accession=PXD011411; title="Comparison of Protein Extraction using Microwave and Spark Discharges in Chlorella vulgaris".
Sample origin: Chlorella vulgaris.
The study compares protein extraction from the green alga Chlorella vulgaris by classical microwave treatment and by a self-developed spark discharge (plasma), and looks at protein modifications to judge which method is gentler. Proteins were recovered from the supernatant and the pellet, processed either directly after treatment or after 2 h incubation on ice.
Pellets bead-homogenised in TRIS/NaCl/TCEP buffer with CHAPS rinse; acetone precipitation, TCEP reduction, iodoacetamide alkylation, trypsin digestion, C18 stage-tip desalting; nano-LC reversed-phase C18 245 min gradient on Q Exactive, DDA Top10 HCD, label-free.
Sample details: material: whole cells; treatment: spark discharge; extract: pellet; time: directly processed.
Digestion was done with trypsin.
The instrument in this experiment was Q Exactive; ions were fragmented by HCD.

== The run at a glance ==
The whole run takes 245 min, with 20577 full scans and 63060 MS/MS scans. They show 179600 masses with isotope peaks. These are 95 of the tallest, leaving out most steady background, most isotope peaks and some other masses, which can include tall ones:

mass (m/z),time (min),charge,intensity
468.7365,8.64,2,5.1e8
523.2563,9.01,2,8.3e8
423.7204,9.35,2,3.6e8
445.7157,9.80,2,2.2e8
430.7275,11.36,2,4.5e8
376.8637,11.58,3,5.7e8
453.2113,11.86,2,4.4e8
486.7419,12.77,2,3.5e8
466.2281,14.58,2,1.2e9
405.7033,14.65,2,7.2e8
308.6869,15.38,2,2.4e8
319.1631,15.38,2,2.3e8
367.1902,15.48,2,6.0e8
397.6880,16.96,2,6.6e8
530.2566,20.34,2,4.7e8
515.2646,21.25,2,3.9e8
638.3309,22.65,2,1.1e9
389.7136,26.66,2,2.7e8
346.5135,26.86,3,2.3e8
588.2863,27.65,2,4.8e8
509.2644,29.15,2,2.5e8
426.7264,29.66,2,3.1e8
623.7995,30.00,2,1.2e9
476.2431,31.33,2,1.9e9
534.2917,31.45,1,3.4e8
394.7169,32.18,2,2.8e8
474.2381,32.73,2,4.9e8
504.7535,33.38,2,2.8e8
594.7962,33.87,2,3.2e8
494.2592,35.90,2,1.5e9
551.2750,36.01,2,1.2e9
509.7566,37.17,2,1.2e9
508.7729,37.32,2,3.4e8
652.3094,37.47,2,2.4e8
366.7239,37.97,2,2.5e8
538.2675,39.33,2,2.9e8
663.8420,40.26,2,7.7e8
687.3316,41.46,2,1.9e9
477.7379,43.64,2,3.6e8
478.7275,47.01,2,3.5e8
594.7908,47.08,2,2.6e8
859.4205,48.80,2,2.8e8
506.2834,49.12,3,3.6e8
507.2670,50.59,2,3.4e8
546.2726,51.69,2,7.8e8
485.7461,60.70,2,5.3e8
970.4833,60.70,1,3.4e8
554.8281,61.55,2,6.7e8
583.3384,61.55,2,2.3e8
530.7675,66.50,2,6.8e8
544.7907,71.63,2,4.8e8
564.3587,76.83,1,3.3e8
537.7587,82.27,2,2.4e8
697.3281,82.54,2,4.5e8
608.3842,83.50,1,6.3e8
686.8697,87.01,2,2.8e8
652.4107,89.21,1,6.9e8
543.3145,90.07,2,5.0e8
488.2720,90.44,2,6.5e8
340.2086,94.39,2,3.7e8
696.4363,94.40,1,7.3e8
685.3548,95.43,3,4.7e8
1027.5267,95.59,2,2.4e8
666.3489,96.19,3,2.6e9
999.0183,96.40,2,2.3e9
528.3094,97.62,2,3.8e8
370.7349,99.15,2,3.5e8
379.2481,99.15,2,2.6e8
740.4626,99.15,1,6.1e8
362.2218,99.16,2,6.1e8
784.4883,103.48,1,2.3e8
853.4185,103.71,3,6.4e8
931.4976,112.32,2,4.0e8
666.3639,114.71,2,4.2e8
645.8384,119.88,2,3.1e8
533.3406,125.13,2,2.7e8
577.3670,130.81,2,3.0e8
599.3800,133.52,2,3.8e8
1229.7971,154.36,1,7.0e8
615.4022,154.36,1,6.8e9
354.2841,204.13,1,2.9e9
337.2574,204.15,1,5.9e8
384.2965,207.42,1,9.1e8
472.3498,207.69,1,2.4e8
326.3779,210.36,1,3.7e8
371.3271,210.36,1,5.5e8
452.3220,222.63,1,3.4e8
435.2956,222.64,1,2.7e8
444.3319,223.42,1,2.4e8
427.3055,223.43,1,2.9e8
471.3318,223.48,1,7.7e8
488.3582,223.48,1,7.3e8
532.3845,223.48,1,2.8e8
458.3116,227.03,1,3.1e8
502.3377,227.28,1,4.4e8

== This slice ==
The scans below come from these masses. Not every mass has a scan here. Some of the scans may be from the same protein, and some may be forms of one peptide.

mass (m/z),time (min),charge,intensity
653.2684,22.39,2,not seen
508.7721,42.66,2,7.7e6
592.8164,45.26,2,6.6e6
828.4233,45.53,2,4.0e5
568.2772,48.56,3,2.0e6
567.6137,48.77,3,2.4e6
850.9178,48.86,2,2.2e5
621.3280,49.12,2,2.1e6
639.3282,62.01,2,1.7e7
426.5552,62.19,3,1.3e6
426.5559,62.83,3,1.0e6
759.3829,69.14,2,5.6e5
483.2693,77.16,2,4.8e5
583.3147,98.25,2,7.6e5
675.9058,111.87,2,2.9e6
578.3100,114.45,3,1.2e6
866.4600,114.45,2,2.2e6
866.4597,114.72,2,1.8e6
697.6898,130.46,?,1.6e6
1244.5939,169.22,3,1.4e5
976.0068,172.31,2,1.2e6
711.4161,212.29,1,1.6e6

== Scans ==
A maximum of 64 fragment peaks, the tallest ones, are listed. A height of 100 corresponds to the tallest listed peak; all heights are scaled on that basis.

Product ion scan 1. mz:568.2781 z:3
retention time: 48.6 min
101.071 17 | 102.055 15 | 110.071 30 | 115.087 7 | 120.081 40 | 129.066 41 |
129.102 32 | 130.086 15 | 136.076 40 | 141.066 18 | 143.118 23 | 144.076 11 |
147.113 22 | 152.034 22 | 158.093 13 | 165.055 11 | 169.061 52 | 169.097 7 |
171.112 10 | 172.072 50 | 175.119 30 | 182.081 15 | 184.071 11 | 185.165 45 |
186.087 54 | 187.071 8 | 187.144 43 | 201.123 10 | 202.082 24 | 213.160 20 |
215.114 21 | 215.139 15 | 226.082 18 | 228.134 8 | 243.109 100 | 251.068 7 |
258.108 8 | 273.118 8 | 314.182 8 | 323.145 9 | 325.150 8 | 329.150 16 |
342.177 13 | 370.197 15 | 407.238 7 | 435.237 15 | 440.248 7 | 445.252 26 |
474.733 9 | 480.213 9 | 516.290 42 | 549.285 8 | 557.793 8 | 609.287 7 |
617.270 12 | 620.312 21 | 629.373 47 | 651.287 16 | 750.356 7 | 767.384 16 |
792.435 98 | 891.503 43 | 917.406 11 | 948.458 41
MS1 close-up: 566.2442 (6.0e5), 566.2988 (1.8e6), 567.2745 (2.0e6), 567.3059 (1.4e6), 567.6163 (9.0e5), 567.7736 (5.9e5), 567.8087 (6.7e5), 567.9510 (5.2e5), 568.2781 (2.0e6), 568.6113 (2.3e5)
Peptide: VLSN[+0.9840]AGELSNVHGM[+15.9949]EK picked at isotope +1
Match confidence: 40%
Other contenders: VLSNAGELSN[+0.9840]VHGM[+15.9949]EK picked at isotope +1 (15%); VLSNAGELSNVHGM[+15.9949]EK picked at isotope +2 (10%)
Either deamidation, or the instrument picked a heavier isotope.
Source protein: PARP-type domain-containing protein (D9Q98_010164, A0A9D4TMZ4), if the peptide is right
Ions assigned under the best match:
E immonium 102.055
H immonium 110.071
y1-H2O 129.102
y1-NH3 130.086
y1 147.113
a2 185.165
b2 213.160
y4 480.213
y5 617.270
y8 917.406

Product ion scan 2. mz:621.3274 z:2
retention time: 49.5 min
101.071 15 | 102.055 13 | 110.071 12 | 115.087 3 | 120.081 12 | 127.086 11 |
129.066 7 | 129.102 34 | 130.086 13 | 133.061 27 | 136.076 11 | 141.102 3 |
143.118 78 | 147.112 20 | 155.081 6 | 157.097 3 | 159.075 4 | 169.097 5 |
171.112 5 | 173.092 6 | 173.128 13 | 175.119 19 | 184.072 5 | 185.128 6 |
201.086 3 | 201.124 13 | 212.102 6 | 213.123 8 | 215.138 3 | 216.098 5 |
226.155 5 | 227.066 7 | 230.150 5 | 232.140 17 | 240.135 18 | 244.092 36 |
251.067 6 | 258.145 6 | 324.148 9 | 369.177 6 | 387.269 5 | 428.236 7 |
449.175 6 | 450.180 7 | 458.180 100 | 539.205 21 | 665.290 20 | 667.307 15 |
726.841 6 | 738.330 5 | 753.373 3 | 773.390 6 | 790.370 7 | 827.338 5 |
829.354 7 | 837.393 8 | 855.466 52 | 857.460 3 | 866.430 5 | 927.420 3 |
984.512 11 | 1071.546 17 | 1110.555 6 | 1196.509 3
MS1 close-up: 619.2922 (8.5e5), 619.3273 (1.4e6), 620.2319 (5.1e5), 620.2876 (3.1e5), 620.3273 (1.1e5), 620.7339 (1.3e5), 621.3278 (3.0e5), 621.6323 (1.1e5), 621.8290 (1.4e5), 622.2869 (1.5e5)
Peptide: [+57.0215]-LSEPNQELVR
Match confidence: 85%
Other contenders: none found
Source protein: PARP-type domain-containing protein (D9Q98_010164, A0A9D4TMZ4)
Ions assigned:
Q immonium 101.071
E immonium 102.055
a1 143.118
b1 171.112
y1 175.119
a2 230.150
b2-H2O 240.135
b2 258.145
b3-H2O 369.177
y3 387.269
y7++ 428.236
y7 855.466
y8 984.512
y9 1071.546

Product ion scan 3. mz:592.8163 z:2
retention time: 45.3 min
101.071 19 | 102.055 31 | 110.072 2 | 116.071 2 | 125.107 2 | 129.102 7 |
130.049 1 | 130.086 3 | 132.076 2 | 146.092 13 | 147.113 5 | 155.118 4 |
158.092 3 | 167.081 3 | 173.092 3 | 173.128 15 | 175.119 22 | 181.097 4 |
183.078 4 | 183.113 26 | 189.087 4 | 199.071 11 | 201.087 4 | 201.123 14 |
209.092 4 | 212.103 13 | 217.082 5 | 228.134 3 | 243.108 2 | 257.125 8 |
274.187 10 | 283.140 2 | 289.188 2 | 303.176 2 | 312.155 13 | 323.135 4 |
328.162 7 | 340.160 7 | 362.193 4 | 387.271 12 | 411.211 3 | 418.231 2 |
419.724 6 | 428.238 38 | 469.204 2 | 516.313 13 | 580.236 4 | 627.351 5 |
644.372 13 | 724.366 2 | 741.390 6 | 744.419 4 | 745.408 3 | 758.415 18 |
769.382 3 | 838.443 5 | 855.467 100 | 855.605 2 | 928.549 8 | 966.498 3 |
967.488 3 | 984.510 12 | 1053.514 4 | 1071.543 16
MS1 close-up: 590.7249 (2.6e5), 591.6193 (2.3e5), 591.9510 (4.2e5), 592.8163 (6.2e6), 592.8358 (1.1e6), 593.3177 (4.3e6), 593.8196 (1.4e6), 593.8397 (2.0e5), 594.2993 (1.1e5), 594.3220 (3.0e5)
Against scan 2, this peptide measures about 57.02 Da lighter. The peaks in common include scan 2's y1, y3, y7, y7++, y8 and y9. Moved by the same mass: that scan's b2 to 201.123.
Peptide: LSEPNQELVR
Match confidence: 99%
Other contenders: none found
Source protein: PARP-type domain-containing protein (D9Q98_010164, A0A9D4TMZ4)
Ions assigned:
Q immonium 101.071
E immonium 102.055
y1-NH3 158.092
a2 173.128
y1 175.119
b2-H2O 183.113
internal-SE-CO 189.087
internal-SE-H2O 199.071
b2 201.123
internal-PN 212.103
internal-SE 217.082
internal-NQ 243.108
y2 274.187
b3-H2O 312.155
internal-PNQ 340.160
y3 387.271
y7-NH3++ 419.724
y7++ 428.238
internal-EPNQ 469.204
y4 516.313
y5-NH3 627.351
y5 644.372
y6-NH3 741.390
y6 758.415
y7-NH3 838.443
y7 855.467
y8-H2O 966.498
y8-NH3 967.488
y8 984.510
y9 1071.543

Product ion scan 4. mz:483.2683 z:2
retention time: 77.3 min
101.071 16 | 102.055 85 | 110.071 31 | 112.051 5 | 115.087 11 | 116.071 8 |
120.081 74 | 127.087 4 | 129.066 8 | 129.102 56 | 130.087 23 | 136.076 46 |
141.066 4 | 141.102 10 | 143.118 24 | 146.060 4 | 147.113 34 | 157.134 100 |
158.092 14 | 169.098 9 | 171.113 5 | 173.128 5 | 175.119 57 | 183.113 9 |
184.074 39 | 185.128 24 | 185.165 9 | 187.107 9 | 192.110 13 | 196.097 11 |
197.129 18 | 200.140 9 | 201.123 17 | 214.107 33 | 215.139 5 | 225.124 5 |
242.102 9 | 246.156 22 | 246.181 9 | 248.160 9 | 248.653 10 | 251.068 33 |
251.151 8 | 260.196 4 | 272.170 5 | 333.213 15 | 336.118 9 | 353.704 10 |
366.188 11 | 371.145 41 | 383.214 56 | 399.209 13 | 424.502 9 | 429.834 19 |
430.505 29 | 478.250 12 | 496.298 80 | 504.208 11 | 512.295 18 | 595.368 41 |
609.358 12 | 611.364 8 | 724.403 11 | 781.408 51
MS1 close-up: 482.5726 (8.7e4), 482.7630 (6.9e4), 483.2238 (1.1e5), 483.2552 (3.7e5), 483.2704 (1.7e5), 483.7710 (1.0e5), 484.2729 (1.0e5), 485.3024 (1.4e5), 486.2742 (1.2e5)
Peptide: ALGDYLSVK
Match confidence: 98%
Other contenders: none found
Source protein: RNA helicase (D9Q98_008172, A0A9D4TG32)
Ions assigned:
y1-H2O 129.102
y1-NH3 130.087
Y immonium 136.076
y1 147.113
a2 157.134
b2 185.128
y4-NH3++ 215.139
y2 246.181
y3 333.213
internal-GDY 336.118
y5 609.358
y7 781.408

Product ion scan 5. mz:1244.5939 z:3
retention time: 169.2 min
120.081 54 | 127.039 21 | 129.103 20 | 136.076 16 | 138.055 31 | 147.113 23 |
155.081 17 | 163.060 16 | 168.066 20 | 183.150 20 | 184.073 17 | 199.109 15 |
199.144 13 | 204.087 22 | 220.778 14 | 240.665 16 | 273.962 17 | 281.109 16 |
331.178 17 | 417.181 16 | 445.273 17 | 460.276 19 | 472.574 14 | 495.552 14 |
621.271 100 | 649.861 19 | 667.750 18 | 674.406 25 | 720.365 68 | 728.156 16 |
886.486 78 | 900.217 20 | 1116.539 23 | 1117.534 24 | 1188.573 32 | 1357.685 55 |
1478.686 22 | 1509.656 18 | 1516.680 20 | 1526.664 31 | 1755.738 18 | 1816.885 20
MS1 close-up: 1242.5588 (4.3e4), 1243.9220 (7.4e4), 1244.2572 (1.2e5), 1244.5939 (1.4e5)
Peptide: no confident match

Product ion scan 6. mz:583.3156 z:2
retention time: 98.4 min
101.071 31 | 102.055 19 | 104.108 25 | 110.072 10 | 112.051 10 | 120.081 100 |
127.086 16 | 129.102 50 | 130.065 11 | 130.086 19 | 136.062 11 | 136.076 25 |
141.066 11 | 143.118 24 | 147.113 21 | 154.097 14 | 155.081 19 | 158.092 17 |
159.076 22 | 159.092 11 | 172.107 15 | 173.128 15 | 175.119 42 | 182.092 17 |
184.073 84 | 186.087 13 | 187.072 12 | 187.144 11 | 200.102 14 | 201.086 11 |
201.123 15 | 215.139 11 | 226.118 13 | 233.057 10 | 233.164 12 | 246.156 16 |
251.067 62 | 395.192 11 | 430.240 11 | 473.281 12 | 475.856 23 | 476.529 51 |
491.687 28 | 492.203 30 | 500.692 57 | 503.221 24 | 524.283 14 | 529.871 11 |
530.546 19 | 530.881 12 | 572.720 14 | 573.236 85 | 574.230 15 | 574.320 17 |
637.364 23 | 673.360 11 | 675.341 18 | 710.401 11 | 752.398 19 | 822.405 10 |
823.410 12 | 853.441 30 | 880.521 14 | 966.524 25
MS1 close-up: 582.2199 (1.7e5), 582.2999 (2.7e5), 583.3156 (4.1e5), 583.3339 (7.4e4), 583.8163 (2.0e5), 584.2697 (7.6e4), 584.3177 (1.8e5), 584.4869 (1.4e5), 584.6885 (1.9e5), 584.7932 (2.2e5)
Peptide: QALTDLFTTR
Match confidence: 99%
Other contenders: none found
Source protein: RNA helicase (D9Q98_008172, A0A9D4TG32)
Ions assigned:
a1 101.071
F immonium 120.081
y1-NH3 158.092
a2 172.107
y1 175.119
b2-H2O 182.092
b2 200.102
y4 524.283
y5 637.364
y6 752.398
y7 853.441
y8 966.524

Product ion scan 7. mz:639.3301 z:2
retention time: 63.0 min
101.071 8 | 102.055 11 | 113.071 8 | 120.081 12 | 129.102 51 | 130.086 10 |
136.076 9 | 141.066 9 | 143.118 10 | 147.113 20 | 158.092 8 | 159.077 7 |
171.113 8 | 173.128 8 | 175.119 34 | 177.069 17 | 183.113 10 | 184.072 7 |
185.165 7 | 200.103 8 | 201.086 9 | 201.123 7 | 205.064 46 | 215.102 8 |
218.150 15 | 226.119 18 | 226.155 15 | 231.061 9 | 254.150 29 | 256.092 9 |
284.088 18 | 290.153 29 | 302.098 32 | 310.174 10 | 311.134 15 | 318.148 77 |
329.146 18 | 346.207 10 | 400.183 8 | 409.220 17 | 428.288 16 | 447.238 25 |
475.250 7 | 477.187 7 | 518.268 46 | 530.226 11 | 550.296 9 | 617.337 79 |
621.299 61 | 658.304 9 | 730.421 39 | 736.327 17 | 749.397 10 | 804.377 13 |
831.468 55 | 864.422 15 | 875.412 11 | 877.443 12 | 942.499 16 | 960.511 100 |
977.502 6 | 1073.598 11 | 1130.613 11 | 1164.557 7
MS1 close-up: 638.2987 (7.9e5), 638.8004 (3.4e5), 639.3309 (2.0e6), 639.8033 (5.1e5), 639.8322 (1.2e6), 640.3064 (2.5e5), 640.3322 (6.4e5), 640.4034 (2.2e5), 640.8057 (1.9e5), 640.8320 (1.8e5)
Peptide: M[+15.9949]GIETIVAGTNR
Match confidence: 99%
Other contenders: none found
Source protein: PARP-type domain-containing protein (D9Q98_010164, A0A9D4TMZ4)
Ions assigned:
E immonium 102.055
b2-CH4SO 141.066
internal-GI-CO 143.118
y1-NH3 158.092
internal-GT 159.077
internal-GI 171.113
y1 175.119
a2 177.069
b2 205.064
b3-CH4SO 254.150
a3 290.153
b3 318.148
y5 518.268
b5-H2O 530.226
y6 617.337
y7 730.421
y8 831.468
y9-H2O 942.499
y9 960.511
y10 1073.598
y11 1130.613

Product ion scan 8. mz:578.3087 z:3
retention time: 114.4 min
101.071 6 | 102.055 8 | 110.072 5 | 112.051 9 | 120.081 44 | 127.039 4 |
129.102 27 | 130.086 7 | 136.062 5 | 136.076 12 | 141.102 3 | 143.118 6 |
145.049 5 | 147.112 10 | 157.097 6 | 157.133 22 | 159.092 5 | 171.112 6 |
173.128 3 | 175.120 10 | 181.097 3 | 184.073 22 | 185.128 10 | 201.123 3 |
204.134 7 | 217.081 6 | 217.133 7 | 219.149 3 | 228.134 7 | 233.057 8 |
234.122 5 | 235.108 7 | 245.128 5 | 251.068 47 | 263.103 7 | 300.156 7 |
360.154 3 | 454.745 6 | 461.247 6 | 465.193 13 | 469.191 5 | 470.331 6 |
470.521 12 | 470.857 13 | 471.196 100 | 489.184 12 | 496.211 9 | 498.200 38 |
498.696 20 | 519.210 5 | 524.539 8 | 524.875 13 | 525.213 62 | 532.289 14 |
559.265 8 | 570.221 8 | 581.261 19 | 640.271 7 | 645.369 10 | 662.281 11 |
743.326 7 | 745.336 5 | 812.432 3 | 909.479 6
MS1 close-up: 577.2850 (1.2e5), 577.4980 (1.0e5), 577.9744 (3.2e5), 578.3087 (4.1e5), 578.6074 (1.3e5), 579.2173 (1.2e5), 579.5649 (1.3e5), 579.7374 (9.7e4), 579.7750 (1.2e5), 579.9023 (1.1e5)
Peptide: unassigned

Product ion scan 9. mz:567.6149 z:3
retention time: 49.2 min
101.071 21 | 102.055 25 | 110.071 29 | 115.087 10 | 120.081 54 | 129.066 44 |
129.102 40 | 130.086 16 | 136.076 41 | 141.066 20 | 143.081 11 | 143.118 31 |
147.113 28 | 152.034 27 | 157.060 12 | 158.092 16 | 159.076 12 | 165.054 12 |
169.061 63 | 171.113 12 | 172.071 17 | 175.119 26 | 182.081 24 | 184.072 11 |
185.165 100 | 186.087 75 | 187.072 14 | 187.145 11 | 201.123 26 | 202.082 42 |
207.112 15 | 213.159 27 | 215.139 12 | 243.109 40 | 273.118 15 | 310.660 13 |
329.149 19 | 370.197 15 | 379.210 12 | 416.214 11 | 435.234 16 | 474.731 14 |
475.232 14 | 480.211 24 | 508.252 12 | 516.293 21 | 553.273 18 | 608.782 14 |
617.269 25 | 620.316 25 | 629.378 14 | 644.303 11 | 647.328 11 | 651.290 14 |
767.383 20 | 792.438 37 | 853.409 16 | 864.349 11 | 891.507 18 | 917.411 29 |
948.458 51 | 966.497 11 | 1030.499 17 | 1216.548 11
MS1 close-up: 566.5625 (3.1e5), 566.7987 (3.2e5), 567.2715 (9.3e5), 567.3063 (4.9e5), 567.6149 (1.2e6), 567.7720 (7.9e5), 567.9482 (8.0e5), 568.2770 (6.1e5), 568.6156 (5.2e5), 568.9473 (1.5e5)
Peptide: VLSNAGELSNVHGM[+15.9949]EK
Match confidence: 99%
Other contenders: none found
Source protein: PARP-type domain-containing protein (D9Q98_010164, A0A9D4TMZ4)
Ions assigned:
E immonium 102.055
H immonium 110.071
y1-H2O 129.102
y1-NH3 130.086
y1 147.113
a2 185.165
b2 213.159
internal-NAG 243.109
internal-SNA 273.118
y4-CH4SO 416.214
y4 480.211
y5-CH4SO 553.273
y11++ 608.782
y5 617.269
y12++ 644.303
y8-CH4SO 853.409
y8 917.411
y9-CH4SO 966.497
y9 1030.499

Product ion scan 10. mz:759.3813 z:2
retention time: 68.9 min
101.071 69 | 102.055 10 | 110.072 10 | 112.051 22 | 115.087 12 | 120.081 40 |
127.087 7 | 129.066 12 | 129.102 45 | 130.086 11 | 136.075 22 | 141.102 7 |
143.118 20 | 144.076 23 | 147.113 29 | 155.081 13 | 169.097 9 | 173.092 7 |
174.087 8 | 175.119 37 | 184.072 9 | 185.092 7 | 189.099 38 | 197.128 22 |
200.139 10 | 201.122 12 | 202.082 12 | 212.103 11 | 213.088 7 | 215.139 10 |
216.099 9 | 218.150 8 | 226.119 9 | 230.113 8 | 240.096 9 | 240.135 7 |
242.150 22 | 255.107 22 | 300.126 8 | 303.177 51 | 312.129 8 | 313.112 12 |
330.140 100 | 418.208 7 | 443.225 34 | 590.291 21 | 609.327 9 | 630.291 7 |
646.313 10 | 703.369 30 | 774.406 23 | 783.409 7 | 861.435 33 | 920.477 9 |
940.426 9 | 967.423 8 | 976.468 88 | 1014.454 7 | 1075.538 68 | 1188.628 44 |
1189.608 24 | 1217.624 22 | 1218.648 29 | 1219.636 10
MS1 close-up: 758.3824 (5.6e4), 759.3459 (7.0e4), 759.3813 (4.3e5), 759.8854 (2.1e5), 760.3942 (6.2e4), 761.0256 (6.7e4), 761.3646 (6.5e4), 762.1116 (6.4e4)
Peptide: NSQLVDSALTADAGR
Match confidence: 99%
Other contenders: none found
Source protein: RNA helicase (D9Q98_008172, A0A9D4TG32)
Ions assigned:
Q immonium 101.071
internal-AG 129.066
internal-TA-H2O 155.081
internal-TA 173.092
a2 174.087
y1 175.119
b2-H2O 184.072
internal-LT-H2O 197.128
b2 202.082
internal-LT 215.139
internal-SQ 216.099
internal-QL 242.150
y3 303.177
b3-H2O 312.129
b3-NH3 313.112
b3 330.140
y4 418.208
b4 443.225
y6 590.291
y7 703.369
y8 774.406
y9 861.435
y10 976.468
y11 1075.538
y12 1188.628

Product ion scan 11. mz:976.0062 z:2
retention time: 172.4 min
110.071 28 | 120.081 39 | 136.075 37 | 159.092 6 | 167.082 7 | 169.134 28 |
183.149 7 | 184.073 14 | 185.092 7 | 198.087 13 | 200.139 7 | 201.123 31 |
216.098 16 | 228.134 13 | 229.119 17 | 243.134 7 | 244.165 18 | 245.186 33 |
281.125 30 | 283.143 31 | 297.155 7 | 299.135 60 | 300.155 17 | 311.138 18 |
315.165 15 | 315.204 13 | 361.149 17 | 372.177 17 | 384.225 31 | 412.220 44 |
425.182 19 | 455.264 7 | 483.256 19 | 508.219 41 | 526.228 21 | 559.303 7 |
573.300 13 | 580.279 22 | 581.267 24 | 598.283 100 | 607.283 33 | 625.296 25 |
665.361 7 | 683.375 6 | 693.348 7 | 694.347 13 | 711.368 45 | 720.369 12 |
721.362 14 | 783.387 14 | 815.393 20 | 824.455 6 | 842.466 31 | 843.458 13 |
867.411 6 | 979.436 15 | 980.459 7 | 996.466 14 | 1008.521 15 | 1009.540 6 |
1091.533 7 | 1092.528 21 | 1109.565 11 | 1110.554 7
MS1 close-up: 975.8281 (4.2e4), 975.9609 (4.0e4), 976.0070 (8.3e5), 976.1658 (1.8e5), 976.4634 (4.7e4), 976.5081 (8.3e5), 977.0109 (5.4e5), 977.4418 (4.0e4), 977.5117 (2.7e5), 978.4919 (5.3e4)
Peptide: FYNTVIEELPSNIADLI
Match confidence: 99%
Other contenders: none found
Source protein: RNA helicase (D9Q98_008172, A0A9D4TG32)
Ions assigned:
F immonium 120.081
Y immonium 136.075
y2 245.186
internal-PSN-H2O 281.125
a2 283.143
internal-NTV-H2O 297.155
internal-PSN 299.135
internal-IAD 300.155
b2 311.138
internal-NTV 315.165
internal-IEE 372.177
internal-LPSN 412.220
b3 425.182
internal-PSNIA 483.256
b4-H2O 508.219
b4 526.228
internal-PSNIAD 598.283
b5-H2O 607.283
b5 625.296
b6-H2O 720.369
b6-NH3 721.362
y8-H2O 824.455
y8 842.466
b8-NH3 979.436
b8 996.466
b9-H2O 1091.533
b9-NH3 1092.528

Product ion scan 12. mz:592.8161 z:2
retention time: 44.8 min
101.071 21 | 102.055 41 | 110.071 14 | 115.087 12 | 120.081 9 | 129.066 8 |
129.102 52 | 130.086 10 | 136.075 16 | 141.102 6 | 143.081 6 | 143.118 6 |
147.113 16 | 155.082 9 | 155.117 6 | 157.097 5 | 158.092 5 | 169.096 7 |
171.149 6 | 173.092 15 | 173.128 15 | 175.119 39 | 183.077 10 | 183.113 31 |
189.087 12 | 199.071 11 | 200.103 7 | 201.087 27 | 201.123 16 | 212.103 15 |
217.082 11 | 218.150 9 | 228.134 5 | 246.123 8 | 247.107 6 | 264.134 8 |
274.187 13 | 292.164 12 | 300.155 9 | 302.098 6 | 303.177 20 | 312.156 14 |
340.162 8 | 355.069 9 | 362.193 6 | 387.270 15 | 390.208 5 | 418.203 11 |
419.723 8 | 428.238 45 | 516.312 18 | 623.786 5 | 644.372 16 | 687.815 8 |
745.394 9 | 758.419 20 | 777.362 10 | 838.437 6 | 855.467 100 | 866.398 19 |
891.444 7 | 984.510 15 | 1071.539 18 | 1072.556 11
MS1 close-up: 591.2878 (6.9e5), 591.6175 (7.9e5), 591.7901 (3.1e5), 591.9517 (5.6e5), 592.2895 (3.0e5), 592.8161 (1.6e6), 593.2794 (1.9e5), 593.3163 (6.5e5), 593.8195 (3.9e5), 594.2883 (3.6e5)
The same precursor as scan 3. The peaks in common include scan 3's y3, y4, y5, y6, y7, y7++, y8 and y9.
Peptide: LSEPNQELVR
Match confidence: 99%
Other contenders: none found
Source protein: PARP-type domain-containing protein (D9Q98_010164, A0A9D4TMZ4)
Ions assigned:
Q immonium 101.071
E immonium 102.055
y1-NH3 158.092
a2 173.128
y1 175.119
b2-H2O 183.113
internal-SE-CO 189.087
internal-SE-H2O 199.071
b2 201.123
internal-PN 212.103
internal-SE 217.082
y2 274.187
b3-H2O 312.156
internal-PNQ 340.162
y3 387.270
y7-NH3++ 419.723
y7++ 428.238
y4 516.312
y5 644.372
y6 758.419
y7-NH3 838.437
y7 855.467
y8 984.510
y9 1071.539
Further peaks fit a co-eluting peptide: EAVVGAADDAEGAAKDAGR, charge 3, m/z 591.62; its peaks: b2 201.087, b3 300.155, y3 303.177, y4 418.203, y8 745.394

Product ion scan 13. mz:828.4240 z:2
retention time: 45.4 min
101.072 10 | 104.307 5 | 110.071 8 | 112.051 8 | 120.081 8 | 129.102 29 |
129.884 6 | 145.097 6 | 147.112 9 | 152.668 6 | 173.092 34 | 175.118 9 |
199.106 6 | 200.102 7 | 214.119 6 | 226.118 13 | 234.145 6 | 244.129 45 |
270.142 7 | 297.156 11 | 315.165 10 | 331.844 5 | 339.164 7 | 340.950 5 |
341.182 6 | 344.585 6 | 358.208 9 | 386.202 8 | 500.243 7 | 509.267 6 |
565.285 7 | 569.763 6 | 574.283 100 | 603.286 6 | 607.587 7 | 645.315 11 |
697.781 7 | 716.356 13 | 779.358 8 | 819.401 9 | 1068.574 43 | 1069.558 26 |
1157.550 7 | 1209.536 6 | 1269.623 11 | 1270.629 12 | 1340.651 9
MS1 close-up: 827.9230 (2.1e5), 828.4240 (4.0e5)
Peptide: TAAAAGGSPLAAAAPQDSK picked at isotope +1
Match confidence: 99%
Other contenders: none found
Source protein: RNA helicase (D9Q98_008172, A0A9D4TG32)
Ions assigned:
Q immonium 101.072
y1-H2O 129.102
a2 145.097
y1 147.112
b2 173.092
internal-AAG 200.102
internal-AAA 214.119
b3-H2O 226.118
y2 234.145
b3 244.129
b4-H2O 297.156
b4 315.165
a5 358.208
b5 386.202
b7 500.243
y5 574.283
y6 645.315
y7 716.356
p-NH3++ 819.401
y11 1068.574
y14 1269.623
y14 13C 1270.629

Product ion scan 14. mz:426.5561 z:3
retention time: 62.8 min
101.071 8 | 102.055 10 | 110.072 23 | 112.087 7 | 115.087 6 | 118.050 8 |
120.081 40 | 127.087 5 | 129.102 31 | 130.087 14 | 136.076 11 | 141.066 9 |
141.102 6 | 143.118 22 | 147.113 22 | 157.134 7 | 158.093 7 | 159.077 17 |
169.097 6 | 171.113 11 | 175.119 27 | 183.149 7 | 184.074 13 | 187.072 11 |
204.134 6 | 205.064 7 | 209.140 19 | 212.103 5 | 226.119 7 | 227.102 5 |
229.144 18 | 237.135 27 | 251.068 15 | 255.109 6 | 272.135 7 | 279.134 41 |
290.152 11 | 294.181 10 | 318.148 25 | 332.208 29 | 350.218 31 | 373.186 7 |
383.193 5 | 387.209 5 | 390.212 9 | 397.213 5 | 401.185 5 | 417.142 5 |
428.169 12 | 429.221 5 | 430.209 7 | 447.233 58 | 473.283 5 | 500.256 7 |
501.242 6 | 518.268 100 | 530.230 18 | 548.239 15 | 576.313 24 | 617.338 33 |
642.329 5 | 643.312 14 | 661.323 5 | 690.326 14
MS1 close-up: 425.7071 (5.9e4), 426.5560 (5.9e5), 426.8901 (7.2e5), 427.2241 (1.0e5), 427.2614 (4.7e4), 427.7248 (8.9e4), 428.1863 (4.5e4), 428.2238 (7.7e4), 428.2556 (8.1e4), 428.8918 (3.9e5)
Same neutral mass as scan 7, at another charge and at about the same time. Recurring here: scan 7's b2, b3, y1, y5 and y6.
Peptide: M[+15.9949]GIETIVAGTNR
Match confidence: 99%
Other contenders: none found
Source protein: PARP-type domain-containing protein (D9Q98_010164, A0A9D4TMZ4)
Ions assigned:
E immonium 102.055
R-NH3 immonium 112.087
b2-CH4SO 141.066
y1-NH3 158.093
y1 175.119
b2 205.064
y2-NH3 272.135
a3 290.152
b3 318.148
y3-NH3 373.186
b4-CH4SO 383.193
y3 390.212
y4-H2O 429.221
y4-NH3 430.209
y4 447.233
y5-H2O 500.256
y5-NH3 501.242
y5 518.268
b5-H2O 530.230
b5 548.239
y6 617.338
b6-H2O 643.312
b6 661.323

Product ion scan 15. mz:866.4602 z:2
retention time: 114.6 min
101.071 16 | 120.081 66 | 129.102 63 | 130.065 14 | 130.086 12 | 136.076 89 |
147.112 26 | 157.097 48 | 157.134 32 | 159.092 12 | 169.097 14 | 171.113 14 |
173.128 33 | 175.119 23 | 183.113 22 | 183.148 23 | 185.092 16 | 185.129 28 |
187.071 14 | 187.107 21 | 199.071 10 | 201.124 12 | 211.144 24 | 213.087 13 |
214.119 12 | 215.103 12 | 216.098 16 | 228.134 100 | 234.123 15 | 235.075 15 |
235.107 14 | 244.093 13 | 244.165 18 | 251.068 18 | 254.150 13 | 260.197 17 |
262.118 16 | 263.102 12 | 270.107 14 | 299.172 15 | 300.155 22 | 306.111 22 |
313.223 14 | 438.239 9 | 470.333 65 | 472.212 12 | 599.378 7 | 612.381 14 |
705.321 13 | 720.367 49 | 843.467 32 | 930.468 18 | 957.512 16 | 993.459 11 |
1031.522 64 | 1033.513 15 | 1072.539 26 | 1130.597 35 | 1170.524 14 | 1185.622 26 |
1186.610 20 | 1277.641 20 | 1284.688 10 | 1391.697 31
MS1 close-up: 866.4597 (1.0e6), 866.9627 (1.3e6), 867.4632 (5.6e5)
Peptide: GVAINFVTTDDEPLLK
Match confidence: 99%
Other contenders: none found
Source protein: RNA helicase (D9Q98_008172, A0A9D4TG32)
Ions assigned:
F immonium 120.081
a2 129.102
y1-NH3 130.086
y1 147.112
b2 157.097
b3 228.134
y2 260.197
internal-AIN 299.172
b5-NH3 438.239
y4 470.333
y5 599.378
y8 930.468
y9 1031.522
y10 1130.597
y12 1391.697

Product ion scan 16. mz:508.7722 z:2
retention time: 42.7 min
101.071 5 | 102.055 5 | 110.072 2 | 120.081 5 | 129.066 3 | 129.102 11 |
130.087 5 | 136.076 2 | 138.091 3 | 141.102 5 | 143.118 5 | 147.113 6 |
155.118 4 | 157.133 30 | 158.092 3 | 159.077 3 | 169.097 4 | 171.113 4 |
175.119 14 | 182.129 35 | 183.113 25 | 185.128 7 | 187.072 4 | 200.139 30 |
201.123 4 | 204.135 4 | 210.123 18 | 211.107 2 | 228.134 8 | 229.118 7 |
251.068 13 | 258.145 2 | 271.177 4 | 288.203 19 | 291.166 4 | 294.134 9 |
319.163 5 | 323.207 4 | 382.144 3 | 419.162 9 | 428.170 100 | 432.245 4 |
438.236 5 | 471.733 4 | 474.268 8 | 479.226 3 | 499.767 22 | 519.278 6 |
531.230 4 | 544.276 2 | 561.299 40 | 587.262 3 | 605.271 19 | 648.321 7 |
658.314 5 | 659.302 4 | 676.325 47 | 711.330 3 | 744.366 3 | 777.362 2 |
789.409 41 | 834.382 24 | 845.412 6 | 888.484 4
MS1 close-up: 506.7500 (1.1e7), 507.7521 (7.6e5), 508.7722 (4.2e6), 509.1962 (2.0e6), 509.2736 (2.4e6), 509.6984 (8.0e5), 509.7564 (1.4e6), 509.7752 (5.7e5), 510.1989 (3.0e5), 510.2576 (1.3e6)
Peptide: QVIDSGELR
Match confidence: 99%
Other contenders: none found
Source protein: PARP-type domain-containing protein (D9Q98_010164, A0A9D4TMZ4)
Ions assigned:
a1 101.071
E immonium 102.055
y1-NH3 158.092
internal-GE-CO 159.077
y1 175.119
internal-GE 187.072
a2 200.139
internal-ID-CO 201.123
b2-H2O 210.123
b2-NH3 211.107
b2 228.134
internal-ID 229.118
y2-NH3 271.177
y2 288.203
b3-H2O 323.207
b4-H2O 438.236
y4 474.268
p-H2O++ 499.767
y5-NH3 544.276
y5 561.299
y6-H2O 658.314
y6-NH3 659.302
y6 676.325
b7-H2O 711.330
y7 789.409
y8 888.484

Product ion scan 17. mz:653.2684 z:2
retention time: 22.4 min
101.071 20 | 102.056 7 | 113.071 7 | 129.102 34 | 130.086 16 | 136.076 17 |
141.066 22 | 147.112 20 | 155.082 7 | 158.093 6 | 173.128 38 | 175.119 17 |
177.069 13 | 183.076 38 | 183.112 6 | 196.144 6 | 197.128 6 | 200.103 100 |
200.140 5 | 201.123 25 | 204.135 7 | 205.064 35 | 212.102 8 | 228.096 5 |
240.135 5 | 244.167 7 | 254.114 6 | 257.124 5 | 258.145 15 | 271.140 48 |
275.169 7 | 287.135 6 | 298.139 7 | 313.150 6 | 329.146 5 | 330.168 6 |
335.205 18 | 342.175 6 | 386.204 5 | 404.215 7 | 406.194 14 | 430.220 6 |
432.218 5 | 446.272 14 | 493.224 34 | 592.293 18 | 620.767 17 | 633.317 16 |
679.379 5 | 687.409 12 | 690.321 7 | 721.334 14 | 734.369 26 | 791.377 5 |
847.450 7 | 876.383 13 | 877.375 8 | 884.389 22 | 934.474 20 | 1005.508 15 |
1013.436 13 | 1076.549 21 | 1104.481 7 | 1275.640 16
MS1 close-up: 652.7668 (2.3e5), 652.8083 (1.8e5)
Peptide: M[+15.9949]GSEYEVSGSDK picked at isotope +1
Match confidence: 99%
Other contenders: none found
Source protein: PARP-type domain-containing protein (D9Q98_010164, A0A9D4TMZ4)
Ions assigned:
E immonium 102.056
y1-H2O 129.102
y1-NH3 130.086
Y immonium 136.076
b2-CH4SO 141.066
y1 147.112
a2 177.069
b2 205.064
b3-CH4SO 228.096
y4 406.194
y5 493.224
y6 592.293
p-CH4SO++ 620.767
y7 721.334
y8 884.389
y9 1013.436

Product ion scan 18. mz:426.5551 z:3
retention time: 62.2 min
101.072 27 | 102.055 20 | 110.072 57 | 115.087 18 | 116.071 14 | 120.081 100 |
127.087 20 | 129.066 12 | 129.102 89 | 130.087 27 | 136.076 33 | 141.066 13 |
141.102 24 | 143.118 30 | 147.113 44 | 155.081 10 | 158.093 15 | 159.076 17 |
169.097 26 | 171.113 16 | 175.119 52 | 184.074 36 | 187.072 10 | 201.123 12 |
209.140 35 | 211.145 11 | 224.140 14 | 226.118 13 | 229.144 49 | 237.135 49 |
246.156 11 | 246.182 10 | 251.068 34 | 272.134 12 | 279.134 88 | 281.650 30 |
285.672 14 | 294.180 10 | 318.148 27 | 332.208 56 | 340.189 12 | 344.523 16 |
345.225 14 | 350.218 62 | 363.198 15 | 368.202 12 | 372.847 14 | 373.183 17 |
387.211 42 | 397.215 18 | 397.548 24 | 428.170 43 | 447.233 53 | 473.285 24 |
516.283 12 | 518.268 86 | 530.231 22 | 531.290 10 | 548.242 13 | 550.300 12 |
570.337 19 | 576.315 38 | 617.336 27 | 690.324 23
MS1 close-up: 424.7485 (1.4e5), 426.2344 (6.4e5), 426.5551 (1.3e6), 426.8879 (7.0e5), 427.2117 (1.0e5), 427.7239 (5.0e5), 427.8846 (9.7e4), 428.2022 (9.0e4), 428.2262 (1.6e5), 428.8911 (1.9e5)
Same neutral mass as scan 7, at another charge. Recurring here: that scan's b3, y1, y5 and y6.
Peptide: M[+15.9949]GIETIVAGTNR
Match confidence: 99%
Other contenders: none found
Source protein: PARP-type domain-containing protein (D9Q98_010164, A0A9D4TMZ4)
Ions assigned:
E immonium 102.055
b2-CH4SO 141.066
y1-NH3 158.093
y1 175.119
y2-NH3 272.134
b3 318.148
y3-NH3 373.183
y4 447.233
y5 518.268
b5-H2O 530.231
b5 548.242
y6 617.336

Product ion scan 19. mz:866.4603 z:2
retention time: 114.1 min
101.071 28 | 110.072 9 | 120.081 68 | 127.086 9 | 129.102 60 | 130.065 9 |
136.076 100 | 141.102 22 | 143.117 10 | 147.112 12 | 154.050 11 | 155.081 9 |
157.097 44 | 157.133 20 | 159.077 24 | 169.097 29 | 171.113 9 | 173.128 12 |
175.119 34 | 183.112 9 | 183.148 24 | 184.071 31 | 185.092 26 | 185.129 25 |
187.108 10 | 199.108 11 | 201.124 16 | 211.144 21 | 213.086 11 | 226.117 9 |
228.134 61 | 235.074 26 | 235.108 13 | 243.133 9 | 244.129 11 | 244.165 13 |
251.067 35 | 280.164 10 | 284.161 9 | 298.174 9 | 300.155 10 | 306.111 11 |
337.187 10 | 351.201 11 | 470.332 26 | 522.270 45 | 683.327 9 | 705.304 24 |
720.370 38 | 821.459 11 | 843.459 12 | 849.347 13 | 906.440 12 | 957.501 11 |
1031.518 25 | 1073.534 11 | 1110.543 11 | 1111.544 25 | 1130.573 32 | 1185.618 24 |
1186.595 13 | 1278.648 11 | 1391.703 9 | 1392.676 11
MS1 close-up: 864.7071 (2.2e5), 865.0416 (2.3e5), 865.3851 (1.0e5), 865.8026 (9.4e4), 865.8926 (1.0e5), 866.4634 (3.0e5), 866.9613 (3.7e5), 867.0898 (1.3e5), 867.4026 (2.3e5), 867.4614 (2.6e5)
The same precursor as scan 15. Shared peaks include that scan's b2, b3, y1, y4, y9 and y12.
Peptide: GVAINFVTTDDEPLLK
Match confidence: 90%
Other contenders: none found
Source protein: RNA helicase (D9Q98_008172, A0A9D4TG32)
Ions assigned:
F immonium 120.081
a2 129.102
y1 147.112
b2 157.097
b3 228.134
y4 470.332
y9 1031.518
y12 1391.703

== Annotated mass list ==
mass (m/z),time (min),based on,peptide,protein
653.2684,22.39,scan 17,M[+15.9949]GSEYEVSGSDK picked at isotope +1,PARP-type domain-containing protein (A0A9D4TMZ4)
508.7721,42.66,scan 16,QVIDSGELR,PARP-type domain-containing protein (A0A9D4TMZ4)
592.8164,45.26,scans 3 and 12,LSEPNQELVR,PARP-type domain-containing protein (A0A9D4TMZ4)
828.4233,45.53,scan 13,TAAAAGGSPLAAAAPQDSK picked at isotope +1,RNA helicase (A0A9D4TG32)
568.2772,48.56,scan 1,VLSN[+0.9840]AGELSNVHGM[+15.9949]EK picked at isotope +1 (only a guess),"PARP-type domain-containing protein (A0A9D4TMZ4), if the peptide is right"
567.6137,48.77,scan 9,VLSNAGELSNVHGM[+15.9949]EK,PARP-type domain-containing protein (A0A9D4TMZ4)
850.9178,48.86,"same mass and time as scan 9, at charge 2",VLSNAGELSNVHGM[+15.9949]EK,PARP-type domain-containing protein (A0A9D4TMZ4)
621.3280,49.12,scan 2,[+57.0215]-LSEPNQELVR,PARP-type domain-containing protein (A0A9D4TMZ4)
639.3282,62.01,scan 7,M[+15.9949]GIETIVAGTNR,PARP-type domain-containing protein (A0A9D4TMZ4)
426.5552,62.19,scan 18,M[+15.9949]GIETIVAGTNR,PARP-type domain-containing protein (A0A9D4TMZ4)
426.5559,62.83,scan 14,M[+15.9949]GIETIVAGTNR,PARP-type domain-containing protein (A0A9D4TMZ4)
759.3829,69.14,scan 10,NSQLVDSALTADAGR,RNA helicase (A0A9D4TG32)
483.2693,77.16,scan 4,ALGDYLSVK,RNA helicase (A0A9D4TG32)
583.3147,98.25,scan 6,QALTDLFTTR,RNA helicase (A0A9D4TG32)
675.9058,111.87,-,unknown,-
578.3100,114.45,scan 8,unknown,-
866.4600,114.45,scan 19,GVAINFVTTDDEPLLK,RNA helicase (A0A9D4TG32)
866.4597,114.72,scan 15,GVAINFVTTDDEPLLK,RNA helicase (A0A9D4TG32)
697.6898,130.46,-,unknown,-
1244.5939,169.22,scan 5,unknown,-
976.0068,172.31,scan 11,FYNTVIEELPSNIADLI,RNA helicase (A0A9D4TG32)
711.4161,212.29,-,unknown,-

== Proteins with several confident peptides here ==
- Scans 2, 3, 7, 9, 12, 14, 16, 17 and 18: 5 peptides of PARP-type domain-containing protein (D9Q98_010164, A0A9D4TMZ4). These scans cover residues 24-44, 59-84 and 296-307 of its 459 residues. Scan 1 may belong here too.
- Scans 4, 6, 10, 11, 13, 15 and 19: 6 peptides of RNA helicase (D9Q98_008172, A0A9D4TG32). These scans cover residues 28-37, 1620-1638, 1649-1663, 1842-1850, 2089-2104 and 2109-2125 of its 2125 residues.